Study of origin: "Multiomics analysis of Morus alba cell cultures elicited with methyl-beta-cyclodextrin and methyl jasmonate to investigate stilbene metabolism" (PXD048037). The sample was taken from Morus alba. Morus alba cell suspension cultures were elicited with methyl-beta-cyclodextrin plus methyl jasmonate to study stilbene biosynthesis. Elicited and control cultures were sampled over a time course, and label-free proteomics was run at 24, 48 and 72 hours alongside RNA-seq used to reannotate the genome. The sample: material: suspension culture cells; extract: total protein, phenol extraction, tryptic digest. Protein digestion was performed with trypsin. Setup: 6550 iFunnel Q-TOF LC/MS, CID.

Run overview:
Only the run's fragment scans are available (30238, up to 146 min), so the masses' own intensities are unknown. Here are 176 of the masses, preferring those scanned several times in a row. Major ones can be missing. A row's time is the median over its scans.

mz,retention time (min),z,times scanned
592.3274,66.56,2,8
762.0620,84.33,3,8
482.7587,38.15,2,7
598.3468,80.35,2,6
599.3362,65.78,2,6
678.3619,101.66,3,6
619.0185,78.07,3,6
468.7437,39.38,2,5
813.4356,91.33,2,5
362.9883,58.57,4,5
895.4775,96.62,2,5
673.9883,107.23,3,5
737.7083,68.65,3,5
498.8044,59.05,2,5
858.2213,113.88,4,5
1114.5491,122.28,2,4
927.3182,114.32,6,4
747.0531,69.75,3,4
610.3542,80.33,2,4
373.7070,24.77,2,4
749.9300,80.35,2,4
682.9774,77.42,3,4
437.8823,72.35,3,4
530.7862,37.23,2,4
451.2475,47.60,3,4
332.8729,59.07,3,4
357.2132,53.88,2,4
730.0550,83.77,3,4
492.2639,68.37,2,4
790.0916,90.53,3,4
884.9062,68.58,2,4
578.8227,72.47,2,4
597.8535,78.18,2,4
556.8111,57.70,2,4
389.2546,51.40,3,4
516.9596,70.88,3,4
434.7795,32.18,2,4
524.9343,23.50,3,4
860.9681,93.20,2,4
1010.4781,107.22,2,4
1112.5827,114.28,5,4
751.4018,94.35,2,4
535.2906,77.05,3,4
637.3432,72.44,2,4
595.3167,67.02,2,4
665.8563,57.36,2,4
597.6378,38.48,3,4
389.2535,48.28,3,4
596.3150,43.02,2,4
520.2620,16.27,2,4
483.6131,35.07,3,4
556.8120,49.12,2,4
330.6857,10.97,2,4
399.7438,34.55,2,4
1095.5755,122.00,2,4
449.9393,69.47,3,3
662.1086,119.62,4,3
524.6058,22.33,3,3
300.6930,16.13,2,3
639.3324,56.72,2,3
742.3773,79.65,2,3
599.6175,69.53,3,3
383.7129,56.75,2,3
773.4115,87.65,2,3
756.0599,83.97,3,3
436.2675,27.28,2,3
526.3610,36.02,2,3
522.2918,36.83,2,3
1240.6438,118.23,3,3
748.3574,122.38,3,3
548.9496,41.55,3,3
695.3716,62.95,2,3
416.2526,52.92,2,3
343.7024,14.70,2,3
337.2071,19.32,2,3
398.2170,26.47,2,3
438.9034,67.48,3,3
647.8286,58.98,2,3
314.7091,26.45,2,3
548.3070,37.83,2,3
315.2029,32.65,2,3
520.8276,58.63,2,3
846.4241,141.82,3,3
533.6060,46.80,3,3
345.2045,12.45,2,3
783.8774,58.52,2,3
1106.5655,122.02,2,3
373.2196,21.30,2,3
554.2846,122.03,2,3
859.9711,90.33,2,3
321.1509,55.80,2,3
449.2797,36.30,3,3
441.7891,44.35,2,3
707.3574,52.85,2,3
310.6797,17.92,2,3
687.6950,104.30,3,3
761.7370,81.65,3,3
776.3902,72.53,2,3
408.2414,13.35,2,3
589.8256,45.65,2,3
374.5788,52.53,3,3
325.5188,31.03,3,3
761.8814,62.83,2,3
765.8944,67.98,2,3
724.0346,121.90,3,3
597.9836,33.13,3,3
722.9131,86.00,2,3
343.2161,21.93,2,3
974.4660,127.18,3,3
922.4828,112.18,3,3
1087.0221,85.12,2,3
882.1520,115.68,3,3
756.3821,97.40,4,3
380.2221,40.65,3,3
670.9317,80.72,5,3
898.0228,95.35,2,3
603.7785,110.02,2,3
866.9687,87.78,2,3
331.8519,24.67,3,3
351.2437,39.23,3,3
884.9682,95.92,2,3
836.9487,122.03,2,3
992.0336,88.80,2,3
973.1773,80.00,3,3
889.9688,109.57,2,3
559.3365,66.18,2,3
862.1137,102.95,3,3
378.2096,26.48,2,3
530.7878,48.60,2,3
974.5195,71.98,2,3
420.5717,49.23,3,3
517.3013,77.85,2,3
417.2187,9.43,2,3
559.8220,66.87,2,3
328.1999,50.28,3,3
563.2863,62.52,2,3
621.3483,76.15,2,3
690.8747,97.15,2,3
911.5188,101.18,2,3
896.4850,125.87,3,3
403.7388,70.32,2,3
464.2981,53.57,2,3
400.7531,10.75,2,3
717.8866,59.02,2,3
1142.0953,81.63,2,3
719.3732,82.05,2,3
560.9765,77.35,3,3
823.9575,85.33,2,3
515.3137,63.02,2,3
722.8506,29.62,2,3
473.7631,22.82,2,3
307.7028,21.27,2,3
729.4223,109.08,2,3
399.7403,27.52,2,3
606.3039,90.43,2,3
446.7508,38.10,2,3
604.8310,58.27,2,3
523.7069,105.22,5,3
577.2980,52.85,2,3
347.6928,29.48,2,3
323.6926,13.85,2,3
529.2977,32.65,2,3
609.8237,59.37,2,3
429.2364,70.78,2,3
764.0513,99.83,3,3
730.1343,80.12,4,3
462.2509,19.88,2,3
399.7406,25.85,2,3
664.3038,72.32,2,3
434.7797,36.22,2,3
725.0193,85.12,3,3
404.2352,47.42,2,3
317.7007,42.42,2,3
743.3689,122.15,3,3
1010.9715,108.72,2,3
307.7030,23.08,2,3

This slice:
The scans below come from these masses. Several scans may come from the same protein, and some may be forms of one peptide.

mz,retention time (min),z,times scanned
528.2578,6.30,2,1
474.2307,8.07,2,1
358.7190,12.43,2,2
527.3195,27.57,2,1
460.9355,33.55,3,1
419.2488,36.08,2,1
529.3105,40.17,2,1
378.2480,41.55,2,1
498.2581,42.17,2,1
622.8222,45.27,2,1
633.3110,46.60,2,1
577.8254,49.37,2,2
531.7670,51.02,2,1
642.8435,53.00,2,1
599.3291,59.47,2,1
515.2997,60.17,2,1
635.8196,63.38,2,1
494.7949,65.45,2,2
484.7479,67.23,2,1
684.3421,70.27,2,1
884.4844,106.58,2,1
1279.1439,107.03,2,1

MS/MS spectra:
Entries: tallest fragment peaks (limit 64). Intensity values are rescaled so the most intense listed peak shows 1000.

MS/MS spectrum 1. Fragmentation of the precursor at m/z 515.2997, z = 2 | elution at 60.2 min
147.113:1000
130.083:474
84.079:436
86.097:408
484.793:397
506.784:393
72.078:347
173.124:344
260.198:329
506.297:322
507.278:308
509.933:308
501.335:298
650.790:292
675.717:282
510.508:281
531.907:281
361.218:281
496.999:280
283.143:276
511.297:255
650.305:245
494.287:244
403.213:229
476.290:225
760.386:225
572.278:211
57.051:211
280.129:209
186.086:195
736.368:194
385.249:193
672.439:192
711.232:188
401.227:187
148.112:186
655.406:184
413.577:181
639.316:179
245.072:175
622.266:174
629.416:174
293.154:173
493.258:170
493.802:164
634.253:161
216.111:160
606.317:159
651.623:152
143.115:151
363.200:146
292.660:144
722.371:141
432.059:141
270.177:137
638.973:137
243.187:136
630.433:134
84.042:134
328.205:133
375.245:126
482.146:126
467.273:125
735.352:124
Annotation: no assignments
Hits: none found

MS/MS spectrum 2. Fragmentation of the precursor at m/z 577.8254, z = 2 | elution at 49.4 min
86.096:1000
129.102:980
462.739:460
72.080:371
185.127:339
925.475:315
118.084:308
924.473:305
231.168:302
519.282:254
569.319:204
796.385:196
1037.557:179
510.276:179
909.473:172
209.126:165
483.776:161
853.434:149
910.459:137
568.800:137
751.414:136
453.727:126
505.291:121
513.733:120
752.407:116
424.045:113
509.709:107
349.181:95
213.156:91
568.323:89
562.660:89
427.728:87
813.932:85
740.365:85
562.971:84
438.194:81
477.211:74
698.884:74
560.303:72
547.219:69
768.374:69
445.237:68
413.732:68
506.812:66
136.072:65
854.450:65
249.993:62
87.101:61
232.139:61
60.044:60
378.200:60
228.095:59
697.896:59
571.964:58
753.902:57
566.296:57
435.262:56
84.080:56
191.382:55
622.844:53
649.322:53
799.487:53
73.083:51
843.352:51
Annotation:
60.04 → imm. S
72.08 → imm. V
73.08 → imm. V 13C
84.08 → imm. K-17
86.10 → imm. L/I
118.08 → y1
185.13 → int. IA
209.13 → b2-17
231.17 → y2
438.19 → int. PPGGE
462.74 → b10^2
510.28 → b11-18^2
519.28 → b11^2
566.30 → b6
853.43 → b9
924.47 → b10
925.48 → b10 13C
1037.56 → b11
Hits: {"KPPGGESSIALV": "90%"}
From: DUF4057 domain-containing protein (L484_021568, W9S3B2, Morus notabilis)

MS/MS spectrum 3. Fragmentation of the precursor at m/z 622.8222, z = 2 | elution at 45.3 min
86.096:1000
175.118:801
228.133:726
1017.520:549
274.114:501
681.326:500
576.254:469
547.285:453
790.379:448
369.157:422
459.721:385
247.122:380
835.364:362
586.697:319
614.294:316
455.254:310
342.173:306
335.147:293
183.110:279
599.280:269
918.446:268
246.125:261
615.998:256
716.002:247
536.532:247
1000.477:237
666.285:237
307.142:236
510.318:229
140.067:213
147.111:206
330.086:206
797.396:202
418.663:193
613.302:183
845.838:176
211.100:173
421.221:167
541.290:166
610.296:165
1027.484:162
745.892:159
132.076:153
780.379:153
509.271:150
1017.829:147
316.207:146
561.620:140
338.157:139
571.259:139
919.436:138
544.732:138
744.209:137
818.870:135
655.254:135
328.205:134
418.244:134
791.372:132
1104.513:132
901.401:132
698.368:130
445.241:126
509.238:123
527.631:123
Annotation:
86.10 → imm. L/I
175.12 → y1
228.13 → b2
335.15 → y2
342.17 → int. NVQ
455.25 → b4
459.72 → y7^2
681.33 → b6-17
780.38 → b7-17
790.38 → y6
797.40 → b7
901.40 → y7-17
918.45 → y7
1000.48 → y8-17
1017.52 → y8
Hits: {"LNVQNEVLC[+57.0215]R": "99%"}
From: Threonine dehydratase (L484_022629, W9RGL2, Morus notabilis)

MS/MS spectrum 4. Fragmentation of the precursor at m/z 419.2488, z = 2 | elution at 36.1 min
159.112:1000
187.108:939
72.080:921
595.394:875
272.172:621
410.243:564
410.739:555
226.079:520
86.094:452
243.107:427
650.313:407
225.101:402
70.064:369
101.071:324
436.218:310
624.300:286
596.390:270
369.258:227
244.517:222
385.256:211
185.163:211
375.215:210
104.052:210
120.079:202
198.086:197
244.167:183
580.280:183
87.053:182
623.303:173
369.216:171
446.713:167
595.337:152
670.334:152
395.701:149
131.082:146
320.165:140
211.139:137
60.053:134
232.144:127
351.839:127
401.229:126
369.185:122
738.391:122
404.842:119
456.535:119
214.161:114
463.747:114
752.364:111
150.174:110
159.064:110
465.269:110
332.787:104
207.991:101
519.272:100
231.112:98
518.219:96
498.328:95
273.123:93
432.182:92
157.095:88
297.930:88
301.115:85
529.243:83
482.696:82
Annotation:
70.06 → imm. P
86.09 → imm. L/I
101.07 → a1
225.10 → b2-18
226.08 → b2-17
243.11 → b2
272.17 → y2
385.26 → y3
410.24 → prec-18^2
410.74 → prec-17^2
436.22 → b4-17
595.39 → y5
Hits: {"QNPLLPR": "80%"}
From: DUF3700 domain-containing protein (L484_013333, W9S8D5, Morus notabilis), if the peptide is right

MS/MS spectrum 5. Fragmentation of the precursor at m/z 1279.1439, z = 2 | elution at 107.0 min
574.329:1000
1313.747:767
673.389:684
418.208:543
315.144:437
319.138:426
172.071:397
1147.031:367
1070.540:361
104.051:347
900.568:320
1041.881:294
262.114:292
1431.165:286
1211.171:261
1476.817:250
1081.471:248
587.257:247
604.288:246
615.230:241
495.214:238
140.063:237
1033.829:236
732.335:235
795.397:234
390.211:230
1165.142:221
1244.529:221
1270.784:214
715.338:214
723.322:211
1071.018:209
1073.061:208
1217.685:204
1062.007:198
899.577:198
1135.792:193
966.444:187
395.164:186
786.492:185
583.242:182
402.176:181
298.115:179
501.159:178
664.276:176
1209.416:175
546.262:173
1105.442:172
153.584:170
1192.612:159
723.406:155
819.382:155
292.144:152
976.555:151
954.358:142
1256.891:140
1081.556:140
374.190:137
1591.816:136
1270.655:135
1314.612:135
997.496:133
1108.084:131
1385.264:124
Annotation:
172.07 → b2
315.14 → int. WQ
319.14 → b3
390.21 → a4
402.18 → int. WQS
418.21 → b4
574.33 → y5
587.26 → b5-17
604.29 → b5
673.39 → y6
732.34 → b6
786.49 → y7
819.38 → b7
899.58 → y8
966.44 → b8
1062.01 → y18-17^2
1070.54 → y18^2
1081.47 → b9
1244.53 → b10
1313.75 → y12
1476.82 → y13
1591.82 → y14
Hits: {"GNFVWQSFDYPTDTLLVGQTLR": "99%"}
From: a variant or close relative of Epidermis-specific secreted glycoprotein EP1 (L484_018658, W9S9U6, Morus notabilis)

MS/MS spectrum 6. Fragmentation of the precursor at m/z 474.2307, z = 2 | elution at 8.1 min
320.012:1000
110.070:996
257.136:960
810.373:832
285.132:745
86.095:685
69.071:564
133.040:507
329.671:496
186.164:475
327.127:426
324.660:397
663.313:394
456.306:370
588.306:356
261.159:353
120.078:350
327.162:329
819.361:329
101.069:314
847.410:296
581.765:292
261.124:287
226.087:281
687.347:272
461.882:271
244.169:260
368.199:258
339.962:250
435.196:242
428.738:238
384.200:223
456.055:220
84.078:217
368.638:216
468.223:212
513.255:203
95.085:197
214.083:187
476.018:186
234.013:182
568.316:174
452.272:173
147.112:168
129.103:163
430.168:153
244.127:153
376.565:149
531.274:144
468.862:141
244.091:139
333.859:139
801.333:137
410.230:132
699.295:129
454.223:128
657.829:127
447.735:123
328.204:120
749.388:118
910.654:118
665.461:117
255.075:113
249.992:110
Annotation:
101.07 → imm. Q
110.07 → imm. H
120.08 → imm. F
129.10 → y1-18
147.11 → y1
257.14 → a2
285.13 → b2
384.20 → b3
435.20 → y3
513.26 → b4
663.31 → y5
801.33 → b6
810.37 → y6
Hits: {"HFVEQC[+57.0215]K": "90%"}
From: Hsc70-interacting protein (L484_018995, W9QUF2, Morus notabilis)

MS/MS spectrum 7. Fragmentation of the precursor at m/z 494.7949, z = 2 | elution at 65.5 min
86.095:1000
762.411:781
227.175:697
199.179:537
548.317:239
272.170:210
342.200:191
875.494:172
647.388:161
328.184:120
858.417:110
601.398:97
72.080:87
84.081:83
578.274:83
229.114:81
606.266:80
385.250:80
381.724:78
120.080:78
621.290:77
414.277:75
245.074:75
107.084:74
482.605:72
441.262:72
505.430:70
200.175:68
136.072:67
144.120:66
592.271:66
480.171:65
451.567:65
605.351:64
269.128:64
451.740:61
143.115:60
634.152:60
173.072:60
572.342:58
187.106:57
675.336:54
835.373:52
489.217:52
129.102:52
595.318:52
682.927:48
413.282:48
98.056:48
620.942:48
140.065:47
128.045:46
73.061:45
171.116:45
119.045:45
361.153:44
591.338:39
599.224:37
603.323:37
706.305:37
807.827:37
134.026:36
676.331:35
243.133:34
Annotation:
72.08 → imm. V
86.10 → imm. L/I
199.18 → a2
227.18 → b2
272.17 → y2
328.18 → int. LDV
342.20 → b3
385.25 → y3
548.32 → y4
647.39 → y5
762.41 → y6
875.49 → y7
Hits: {"ILDVYIPR": "99%"}
From: Uncharacterized RNA-binding protein (L484_011062, W9QU11, Morus notabilis)

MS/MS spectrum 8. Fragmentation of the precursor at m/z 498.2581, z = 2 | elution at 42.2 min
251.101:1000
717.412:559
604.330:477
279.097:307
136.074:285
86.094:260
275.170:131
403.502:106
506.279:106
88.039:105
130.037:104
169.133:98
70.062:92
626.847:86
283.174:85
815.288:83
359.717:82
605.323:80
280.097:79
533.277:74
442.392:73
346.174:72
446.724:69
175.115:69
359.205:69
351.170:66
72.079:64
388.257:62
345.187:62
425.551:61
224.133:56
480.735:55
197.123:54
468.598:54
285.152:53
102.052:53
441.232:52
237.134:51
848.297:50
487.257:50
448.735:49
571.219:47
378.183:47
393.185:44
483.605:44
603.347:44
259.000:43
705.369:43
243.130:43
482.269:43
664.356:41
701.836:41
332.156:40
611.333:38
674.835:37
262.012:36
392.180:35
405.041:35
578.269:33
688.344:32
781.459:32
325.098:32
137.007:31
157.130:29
Annotation:
86.09 → imm. L/I
88.04 → a1
136.07 → imm. Y
251.10 → a2
275.17 → y3
279.10 → b2
359.21 → y7^2
388.26 → y4
392.18 → b3
604.33 → y6
717.41 → y7
Hits: {"DYIESLGAK": "85%"}
From: Hsc70-interacting protein (L484_018995, W9QUF2, Morus notabilis)

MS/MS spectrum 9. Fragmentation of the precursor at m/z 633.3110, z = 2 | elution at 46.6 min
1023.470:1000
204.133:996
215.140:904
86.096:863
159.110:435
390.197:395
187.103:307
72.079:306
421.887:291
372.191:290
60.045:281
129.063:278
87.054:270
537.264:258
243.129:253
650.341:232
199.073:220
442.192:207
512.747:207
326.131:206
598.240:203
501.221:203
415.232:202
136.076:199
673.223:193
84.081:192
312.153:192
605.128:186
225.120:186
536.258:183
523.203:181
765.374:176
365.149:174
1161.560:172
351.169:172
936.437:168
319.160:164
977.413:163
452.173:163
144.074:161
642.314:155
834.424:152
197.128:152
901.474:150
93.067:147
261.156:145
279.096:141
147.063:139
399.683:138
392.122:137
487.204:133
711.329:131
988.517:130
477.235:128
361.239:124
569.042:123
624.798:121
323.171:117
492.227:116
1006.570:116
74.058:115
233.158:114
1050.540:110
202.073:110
Annotation:
60.05 → imm. S
84.08 → imm. K-17
86.10 → imm. L/I
87.05 → imm. N
204.13 → y2
215.14 → a2
225.12 → b2-18
243.13 → b2
312.15 → b3-18
319.16 → y3
372.19 → y4-18
390.20 → y4
501.22 → b5
537.26 → y5
598.24 → b6-18
624.80 → prec-17^2
650.34 → y6
711.33 → b7-18
765.37 → y7
936.44 → y9
1023.47 → y10
Hits: {"EISGNDIFADGK": "90%"}
From: DUF4057 domain-containing protein (L484_021568, W9S3B2, Morus notabilis)

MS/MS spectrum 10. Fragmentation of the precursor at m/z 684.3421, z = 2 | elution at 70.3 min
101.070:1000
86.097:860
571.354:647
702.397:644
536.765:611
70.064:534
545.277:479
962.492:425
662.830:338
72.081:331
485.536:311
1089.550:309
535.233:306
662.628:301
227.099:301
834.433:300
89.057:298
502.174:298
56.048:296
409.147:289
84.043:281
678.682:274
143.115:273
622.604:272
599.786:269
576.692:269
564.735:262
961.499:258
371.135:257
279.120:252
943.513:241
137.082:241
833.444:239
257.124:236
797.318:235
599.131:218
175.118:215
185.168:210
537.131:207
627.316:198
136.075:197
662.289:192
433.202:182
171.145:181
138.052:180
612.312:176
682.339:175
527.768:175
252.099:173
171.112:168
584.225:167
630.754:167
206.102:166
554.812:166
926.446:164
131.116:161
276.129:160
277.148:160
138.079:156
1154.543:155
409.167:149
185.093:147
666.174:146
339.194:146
Annotation:
70.06 → imm. P
72.08 → imm. V
86.10 → imm. L/I
101.07 → imm. Q
175.12 → y1
279.12 → b2
535.23 → b4
536.77 → y9-17^2
545.28 → y9^2
571.35 → y5
702.40 → y6
797.32 → b6
833.44 → y7
961.50 → y8
1089.55 → y9
Hits: {"MFQQMMPIVSR": "90%"}
From: Large proline-rich protein BAG6 (L484_011666, W9RF91, Morus notabilis)

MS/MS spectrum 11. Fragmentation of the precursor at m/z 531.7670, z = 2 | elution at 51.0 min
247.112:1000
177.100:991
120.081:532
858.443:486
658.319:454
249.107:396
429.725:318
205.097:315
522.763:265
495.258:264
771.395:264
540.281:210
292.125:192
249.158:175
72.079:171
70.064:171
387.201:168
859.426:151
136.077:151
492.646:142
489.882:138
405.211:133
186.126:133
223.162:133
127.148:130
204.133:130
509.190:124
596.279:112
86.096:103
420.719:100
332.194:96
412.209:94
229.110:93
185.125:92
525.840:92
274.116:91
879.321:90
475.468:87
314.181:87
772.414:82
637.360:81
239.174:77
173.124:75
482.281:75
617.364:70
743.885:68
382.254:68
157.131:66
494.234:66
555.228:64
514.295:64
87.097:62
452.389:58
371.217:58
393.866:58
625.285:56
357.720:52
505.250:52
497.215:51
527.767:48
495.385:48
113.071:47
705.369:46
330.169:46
Annotation:
86.10 → imm. L/I
120.08 → imm. F
136.08 → imm. Y
177.10 → a2
204.13 → y2
205.10 → b2
274.12 → b3-18
292.13 → b3
314.18 → y3-18
332.19 → y3
387.20 → b4-18
405.21 → b4
420.72 → y7-18^2
429.73 → y7^2
495.26 → y4
522.76 → prec-18^2
658.32 → y5
771.40 → y6
858.44 → y7
Hits: {"GFSLYYQGK": "99%"}
From: Epidermis-specific secreted glycoprotein EP1 (L484_018658, W9S9U6, Morus notabilis)

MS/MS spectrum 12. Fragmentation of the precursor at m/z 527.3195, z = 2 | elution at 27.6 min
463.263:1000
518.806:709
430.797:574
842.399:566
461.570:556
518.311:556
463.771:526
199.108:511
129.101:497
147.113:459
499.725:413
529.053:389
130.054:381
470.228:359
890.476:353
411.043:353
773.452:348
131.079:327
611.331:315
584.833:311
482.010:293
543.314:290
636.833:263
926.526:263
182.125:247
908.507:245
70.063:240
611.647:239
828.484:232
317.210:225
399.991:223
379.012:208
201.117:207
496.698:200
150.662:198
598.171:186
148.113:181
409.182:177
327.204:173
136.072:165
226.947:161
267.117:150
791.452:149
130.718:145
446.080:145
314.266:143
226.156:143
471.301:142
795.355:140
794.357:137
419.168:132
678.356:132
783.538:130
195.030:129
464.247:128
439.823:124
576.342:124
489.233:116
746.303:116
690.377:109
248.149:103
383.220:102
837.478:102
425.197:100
Annotation:
70.06 → imm. P
129.10 → y1-18
147.11 → y1
226.16 → b2
518.31 → prec-18^2
518.81 → prec-17^2
543.31 → y5
828.48 → y8
908.51 → y9-17
Hits: {"KPATLPEVAK": "90%"}
From: DUF4057 domain-containing protein (L484_021568, W9S3B2, Morus notabilis)

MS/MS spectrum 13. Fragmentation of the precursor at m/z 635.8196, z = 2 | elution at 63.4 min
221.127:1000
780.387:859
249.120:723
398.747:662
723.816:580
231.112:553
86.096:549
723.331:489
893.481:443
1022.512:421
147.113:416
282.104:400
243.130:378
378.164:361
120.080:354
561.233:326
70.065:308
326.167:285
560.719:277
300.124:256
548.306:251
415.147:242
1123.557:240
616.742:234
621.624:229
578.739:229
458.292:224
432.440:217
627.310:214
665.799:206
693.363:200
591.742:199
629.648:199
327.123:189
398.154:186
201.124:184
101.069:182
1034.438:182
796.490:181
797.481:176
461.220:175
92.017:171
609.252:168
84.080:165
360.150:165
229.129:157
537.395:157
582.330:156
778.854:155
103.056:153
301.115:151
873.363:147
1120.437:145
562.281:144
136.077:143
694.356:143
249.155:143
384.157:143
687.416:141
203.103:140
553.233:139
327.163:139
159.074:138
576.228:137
Annotation:
84.08 → imm. K-17
86.10 → imm. L/I
120.08 → imm. F
147.11 → y1
221.13 → a2
231.11 → b2-18
249.12 → b2
360.15 → b3-18
378.16 → b3
562.28 → y10^2
627.31 → prec-17^2
693.36 → y6
780.39 → y7
893.48 → y8
1022.51 → y9
1123.56 → y10
Hits: {"FTELSGNDIFK": "99%"}
From: DUF4057 domain-containing protein (L484_021568, W9S3B2, Morus notabilis)

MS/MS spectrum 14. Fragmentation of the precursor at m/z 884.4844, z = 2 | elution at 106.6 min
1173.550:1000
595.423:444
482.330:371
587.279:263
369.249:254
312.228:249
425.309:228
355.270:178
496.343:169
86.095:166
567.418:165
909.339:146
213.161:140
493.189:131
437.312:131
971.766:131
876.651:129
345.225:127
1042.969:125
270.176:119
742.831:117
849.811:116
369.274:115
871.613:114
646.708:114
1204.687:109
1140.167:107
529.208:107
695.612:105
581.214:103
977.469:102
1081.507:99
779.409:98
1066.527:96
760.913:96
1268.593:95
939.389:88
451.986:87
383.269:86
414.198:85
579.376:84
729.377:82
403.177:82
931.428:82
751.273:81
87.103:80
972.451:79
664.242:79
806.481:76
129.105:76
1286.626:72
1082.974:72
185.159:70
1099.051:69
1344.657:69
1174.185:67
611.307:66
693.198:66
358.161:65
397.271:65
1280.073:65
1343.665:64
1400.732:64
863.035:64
Annotation:
86.10 → imm. L/I
213.16 → b2
312.23 → b3
345.23 → y3
369.25 → int. VVLG
425.31 → b4
482.33 → b5
567.42 → a6
587.28 → y10^2
595.42 → b6
1173.55 → y10
1286.63 → y11
1343.67 → y12
1344.66 → y12 13C
Hits: {"LVVLGIPWDVDTDGLR": "90%"}
From: Uncharacterized RNA-binding protein (L484_011062, W9QU11, Morus notabilis)

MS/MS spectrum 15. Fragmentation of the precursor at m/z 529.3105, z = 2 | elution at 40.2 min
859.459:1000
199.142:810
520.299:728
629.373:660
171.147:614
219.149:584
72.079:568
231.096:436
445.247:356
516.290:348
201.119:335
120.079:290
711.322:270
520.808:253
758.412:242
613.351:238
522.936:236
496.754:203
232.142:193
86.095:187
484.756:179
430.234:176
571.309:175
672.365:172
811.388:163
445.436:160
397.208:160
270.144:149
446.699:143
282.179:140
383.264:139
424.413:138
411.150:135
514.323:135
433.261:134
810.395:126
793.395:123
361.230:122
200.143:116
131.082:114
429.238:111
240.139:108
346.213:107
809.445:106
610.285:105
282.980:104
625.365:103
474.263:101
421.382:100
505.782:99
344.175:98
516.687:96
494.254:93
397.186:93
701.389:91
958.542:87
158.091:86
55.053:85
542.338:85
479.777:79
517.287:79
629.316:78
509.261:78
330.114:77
Annotation:
72.08 → imm. V
86.10 → imm. L/I
158.09 → y1-17
171.15 → a2
199.14 → b2
200.14 → b2 13C
231.10 → int. TE
232.14 → y2
282.18 → b3-18
429.24 → b4
430.23 → y8^2
445.25 → y4
479.78 → y9^2
516.29 → y5
520.30 → prec-18^2
613.35 → b6
629.37 → y6
758.41 → y7
809.45 → b8-17
859.46 → y8
958.54 → y9
Hits: {"VVTELANVGR": "90%"}
From: Threonine dehydratase (L484_022629, W9RGL2, Morus notabilis)

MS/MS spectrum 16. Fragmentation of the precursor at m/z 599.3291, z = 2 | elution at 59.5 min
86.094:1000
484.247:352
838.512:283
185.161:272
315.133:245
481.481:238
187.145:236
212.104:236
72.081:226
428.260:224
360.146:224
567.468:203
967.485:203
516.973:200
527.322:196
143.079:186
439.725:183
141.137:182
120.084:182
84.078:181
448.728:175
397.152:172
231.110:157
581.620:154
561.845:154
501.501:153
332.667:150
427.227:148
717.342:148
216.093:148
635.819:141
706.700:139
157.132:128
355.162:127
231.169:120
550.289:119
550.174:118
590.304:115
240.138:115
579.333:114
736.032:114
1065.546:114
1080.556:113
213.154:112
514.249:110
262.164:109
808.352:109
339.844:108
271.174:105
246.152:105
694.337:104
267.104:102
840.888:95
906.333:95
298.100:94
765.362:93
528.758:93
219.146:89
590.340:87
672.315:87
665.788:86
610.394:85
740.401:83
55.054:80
Annotation:
72.08 → imm. V
212.10 → int. PGG
231.17 → y2
439.73 → b9-18^2
448.73 → b9^2
484.25 → b10^2
967.49 → b10
Hits: {"K[+43.0058]PPGGESSIALV": "30%"}
From: DUF4057 domain-containing protein (L484_021568, W9S3B2, Morus notabilis), if the peptide is right

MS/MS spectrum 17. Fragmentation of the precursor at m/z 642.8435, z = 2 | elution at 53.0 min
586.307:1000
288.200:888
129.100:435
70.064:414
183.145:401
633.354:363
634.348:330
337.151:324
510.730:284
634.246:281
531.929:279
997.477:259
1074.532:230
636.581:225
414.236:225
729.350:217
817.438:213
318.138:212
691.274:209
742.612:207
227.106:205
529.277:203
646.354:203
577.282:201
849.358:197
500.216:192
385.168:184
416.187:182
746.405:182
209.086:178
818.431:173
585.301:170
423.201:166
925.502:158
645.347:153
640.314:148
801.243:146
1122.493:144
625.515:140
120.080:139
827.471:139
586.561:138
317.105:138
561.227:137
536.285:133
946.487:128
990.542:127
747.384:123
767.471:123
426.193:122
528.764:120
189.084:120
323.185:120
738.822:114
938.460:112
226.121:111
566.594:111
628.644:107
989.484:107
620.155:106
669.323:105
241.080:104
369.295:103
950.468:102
Annotation:
70.06 → imm. P
288.20 → y2
323.19 → y5^2
426.19 → int. PQEA
528.76 → y9-18^2
586.31 → y10^2
645.35 → y5
746.41 → y6
817.44 → y7
946.49 → y8
997.48 → b9
1074.53 → y9
Hits: {"LPQEATIEDLR": "99%"}
From: Uncharacterized RNA-binding protein (L484_011062, W9QU11, Morus notabilis)

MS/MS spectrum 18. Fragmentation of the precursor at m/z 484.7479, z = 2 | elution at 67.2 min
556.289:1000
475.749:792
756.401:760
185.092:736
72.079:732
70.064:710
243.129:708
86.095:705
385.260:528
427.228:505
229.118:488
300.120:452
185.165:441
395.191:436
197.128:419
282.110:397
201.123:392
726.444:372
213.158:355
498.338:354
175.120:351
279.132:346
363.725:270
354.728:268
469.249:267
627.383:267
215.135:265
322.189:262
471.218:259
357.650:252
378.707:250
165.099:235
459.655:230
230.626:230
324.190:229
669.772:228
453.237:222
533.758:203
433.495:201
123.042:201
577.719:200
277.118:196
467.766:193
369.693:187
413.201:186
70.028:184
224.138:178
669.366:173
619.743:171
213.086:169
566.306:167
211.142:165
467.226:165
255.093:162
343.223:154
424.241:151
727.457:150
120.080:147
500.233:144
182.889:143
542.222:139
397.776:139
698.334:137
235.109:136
Annotation:
70.06 → imm. P
86.10 → imm. L/I
120.08 → imm. F
175.12 → y1
185.09 → a2
201.12 → int. SL
213.09 → b2
235.11 → int. SF
282.11 → b3-18
300.12 → b3
322.19 → y2
378.71 → y6^2
395.19 → b4-18
413.20 → b4
427.23 → y7^2
469.25 → y3
475.75 → prec-18^2
500.23 → b5
556.29 → y4
669.37 → y5
756.40 → y6
Hits: {"DPSLSFFR": "99%"}
From: Hsc70-interacting protein (L484_018995, W9QUF2, Morus notabilis)

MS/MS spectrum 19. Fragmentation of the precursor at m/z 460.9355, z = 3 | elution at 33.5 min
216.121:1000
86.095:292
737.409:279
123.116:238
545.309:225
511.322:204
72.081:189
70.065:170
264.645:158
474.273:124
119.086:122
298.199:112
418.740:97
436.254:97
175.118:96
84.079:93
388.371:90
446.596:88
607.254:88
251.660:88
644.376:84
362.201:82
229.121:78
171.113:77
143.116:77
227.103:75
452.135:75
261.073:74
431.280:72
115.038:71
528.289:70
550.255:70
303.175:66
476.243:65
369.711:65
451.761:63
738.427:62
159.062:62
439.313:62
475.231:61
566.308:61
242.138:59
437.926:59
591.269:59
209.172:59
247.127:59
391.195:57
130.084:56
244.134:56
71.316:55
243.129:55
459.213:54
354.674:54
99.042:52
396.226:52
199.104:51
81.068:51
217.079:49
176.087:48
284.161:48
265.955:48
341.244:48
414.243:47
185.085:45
Annotation:
70.07 → imm. P
72.08 → imm. V
84.08 → imm. K-17
86.10 → imm. L/I
175.12 → y1
264.65 → y4-17^2
303.18 → y2
418.74 → b8^2
474.27 → y3
511.32 → b5
528.29 → y4-17
545.31 → y4
644.38 → y5
737.41 → b7
Hits: {"KPATLPEVAK[+43.0058]QR": "90%"}
From: DUF4057 domain-containing protein (L484_021568, W9S3B2, Morus notabilis)

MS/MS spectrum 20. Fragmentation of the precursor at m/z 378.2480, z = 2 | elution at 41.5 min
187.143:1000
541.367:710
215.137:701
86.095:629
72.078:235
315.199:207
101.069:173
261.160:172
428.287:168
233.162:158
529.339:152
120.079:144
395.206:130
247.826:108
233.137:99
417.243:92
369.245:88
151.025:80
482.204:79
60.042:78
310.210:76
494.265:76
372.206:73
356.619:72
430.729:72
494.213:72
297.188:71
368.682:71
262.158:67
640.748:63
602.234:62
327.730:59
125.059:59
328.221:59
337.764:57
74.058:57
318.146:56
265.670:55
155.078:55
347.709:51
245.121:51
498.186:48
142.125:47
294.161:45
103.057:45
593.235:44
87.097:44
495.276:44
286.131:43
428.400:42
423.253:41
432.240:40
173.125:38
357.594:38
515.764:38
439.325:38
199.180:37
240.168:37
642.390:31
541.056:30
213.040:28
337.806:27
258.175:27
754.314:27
Annotation: no assignments
Hits: none found

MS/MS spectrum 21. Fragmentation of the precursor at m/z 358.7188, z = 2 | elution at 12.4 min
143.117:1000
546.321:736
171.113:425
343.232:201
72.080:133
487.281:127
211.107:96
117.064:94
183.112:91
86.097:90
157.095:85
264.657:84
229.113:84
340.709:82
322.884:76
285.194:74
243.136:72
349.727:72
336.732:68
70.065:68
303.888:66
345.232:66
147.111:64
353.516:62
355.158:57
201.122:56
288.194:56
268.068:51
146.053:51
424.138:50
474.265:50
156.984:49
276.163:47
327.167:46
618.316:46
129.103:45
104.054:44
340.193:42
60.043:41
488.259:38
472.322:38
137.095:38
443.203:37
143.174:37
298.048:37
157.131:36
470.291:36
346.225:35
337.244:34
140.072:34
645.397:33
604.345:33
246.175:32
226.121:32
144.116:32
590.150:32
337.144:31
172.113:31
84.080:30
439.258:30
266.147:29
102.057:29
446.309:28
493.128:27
Annotation: no assignments
Hits: no peptide assigned

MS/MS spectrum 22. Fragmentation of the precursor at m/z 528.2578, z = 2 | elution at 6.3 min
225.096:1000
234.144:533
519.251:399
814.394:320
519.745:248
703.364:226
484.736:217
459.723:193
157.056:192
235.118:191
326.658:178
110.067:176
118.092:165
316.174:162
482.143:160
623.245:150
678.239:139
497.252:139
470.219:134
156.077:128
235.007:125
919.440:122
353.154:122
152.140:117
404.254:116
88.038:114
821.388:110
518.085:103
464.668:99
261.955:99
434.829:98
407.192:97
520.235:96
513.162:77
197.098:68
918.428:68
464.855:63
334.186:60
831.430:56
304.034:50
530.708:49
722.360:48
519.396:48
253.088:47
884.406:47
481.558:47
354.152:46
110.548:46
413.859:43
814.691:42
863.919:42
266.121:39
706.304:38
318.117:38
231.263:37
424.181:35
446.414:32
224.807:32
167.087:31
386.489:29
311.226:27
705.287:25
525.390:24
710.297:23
Annotation:
88.04 → imm. D
225.10 → b2
234.14 → y2
266.12 → int. HQ
318.12 → b6-17^2
353.15 → b3
404.25 → y4
470.22 → int. PSDGI
484.74 → y9^2
519.25 → prec-18^2
519.75 → prec-17^2
703.36 → y7
814.39 → y8-17
831.43 → y8
Hits: {"SHQPSDGISK": "35%", "HPVVNSSC[+57.0215]R": "15%"}
The evidence is split between these peptides.
From: DUF4057 domain-containing protein (L484_021568, W9S3B2, Morus notabilis), if the peptide is right

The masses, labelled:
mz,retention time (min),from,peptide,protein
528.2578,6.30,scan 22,SHQPSDGISK (only a guess),"DUF4057 domain-containing protein (W9S3B2), if the peptide is right"
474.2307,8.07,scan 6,HFVEQC[+57.0215]K,Hsc70-interacting protein (W9QUF2)
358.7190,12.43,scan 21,unlabelled,-
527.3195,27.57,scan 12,KPATLPEVAK,DUF4057 domain-containing protein (W9S3B2)
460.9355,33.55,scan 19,KPATLPEVAK[+43.0058]QR,DUF4057 domain-containing protein (W9S3B2)
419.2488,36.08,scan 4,QNPLLPR (uncertain),"DUF3700 domain-containing protein (W9S8D5), if the peptide is right"
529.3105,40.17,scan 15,VVTELANVGR,Threonine dehydratase (W9RGL2)
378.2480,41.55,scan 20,unlabelled,-
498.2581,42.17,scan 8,DYIESLGAK,Hsc70-interacting protein (W9QUF2)
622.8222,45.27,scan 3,LNVQNEVLC[+57.0215]R,Threonine dehydratase (W9RGL2)
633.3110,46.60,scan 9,EISGNDIFADGK,DUF4057 domain-containing protein (W9S3B2)
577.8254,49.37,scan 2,KPPGGESSIALV,DUF4057 domain-containing protein (W9S3B2)
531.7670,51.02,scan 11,GFSLYYQGK,Epidermis-specific secreted glycoprotein EP1 (W9S9U6)
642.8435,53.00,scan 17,LPQEATIEDLR,Uncharacterized RNA-binding protein (W9QU11)
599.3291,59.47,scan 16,K[+43.0058]PPGGESSIALV (only a guess),"DUF4057 domain-containing protein (W9S3B2), if the peptide is right"
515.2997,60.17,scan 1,unlabelled,-
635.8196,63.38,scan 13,FTELSGNDIFK,DUF4057 domain-containing protein (W9S3B2)
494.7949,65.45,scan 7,ILDVYIPR,Uncharacterized RNA-binding protein (W9QU11)
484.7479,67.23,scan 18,DPSLSFFR,Hsc70-interacting protein (W9QUF2)
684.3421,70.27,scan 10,MFQQMMPIVSR,Large proline-rich protein BAG6 (W9RF91)
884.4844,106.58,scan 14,LVVLGIPWDVDTDGLR,Uncharacterized RNA-binding protein (W9QU11)
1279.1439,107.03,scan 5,GNFVWQSFDYPTDTLLVGQTLR,a variant or close relative of Epidermis-specific secreted glycoprotein EP1 (W9S9U6)

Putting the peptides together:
- Scans 2, 9, 12, 13 and 19: 5 peptides of DUF4057 domain-containing protein (L484_021568, W9S3B2, Morus notabilis). These scans cover residues 135-146, 233-243, 262-273 and 285-296 of its 296 residues. Scans 16 and 22 may belong here too.
- Scans 3 and 15: 2 peptides of Threonine dehydratase (L484_022629, W9RGL2, Morus notabilis). These scans cover residues 424-433 and 524-533 of its 610 residues.
- Scans 5 and 11: 2 peptides of Epidermis-specific secreted glycoprotein EP1 (L484_018658, W9S9U6, Morus notabilis) or of its close relatives.
- Scans 6, 8 and 18: 3 peptides of Hsc70-interacting protein (L484_018995, W9QUF2, Morus notabilis). These scans cover residues 11-17 and 25-41 of its 383 residues.
- Scans 7, 14 and 17: 3 peptides of Uncharacterized RNA-binding protein (L484_011062, W9QU11, Morus notabilis). These scans cover residues 5-20, 232-242 and 251-258 of its 360 residues.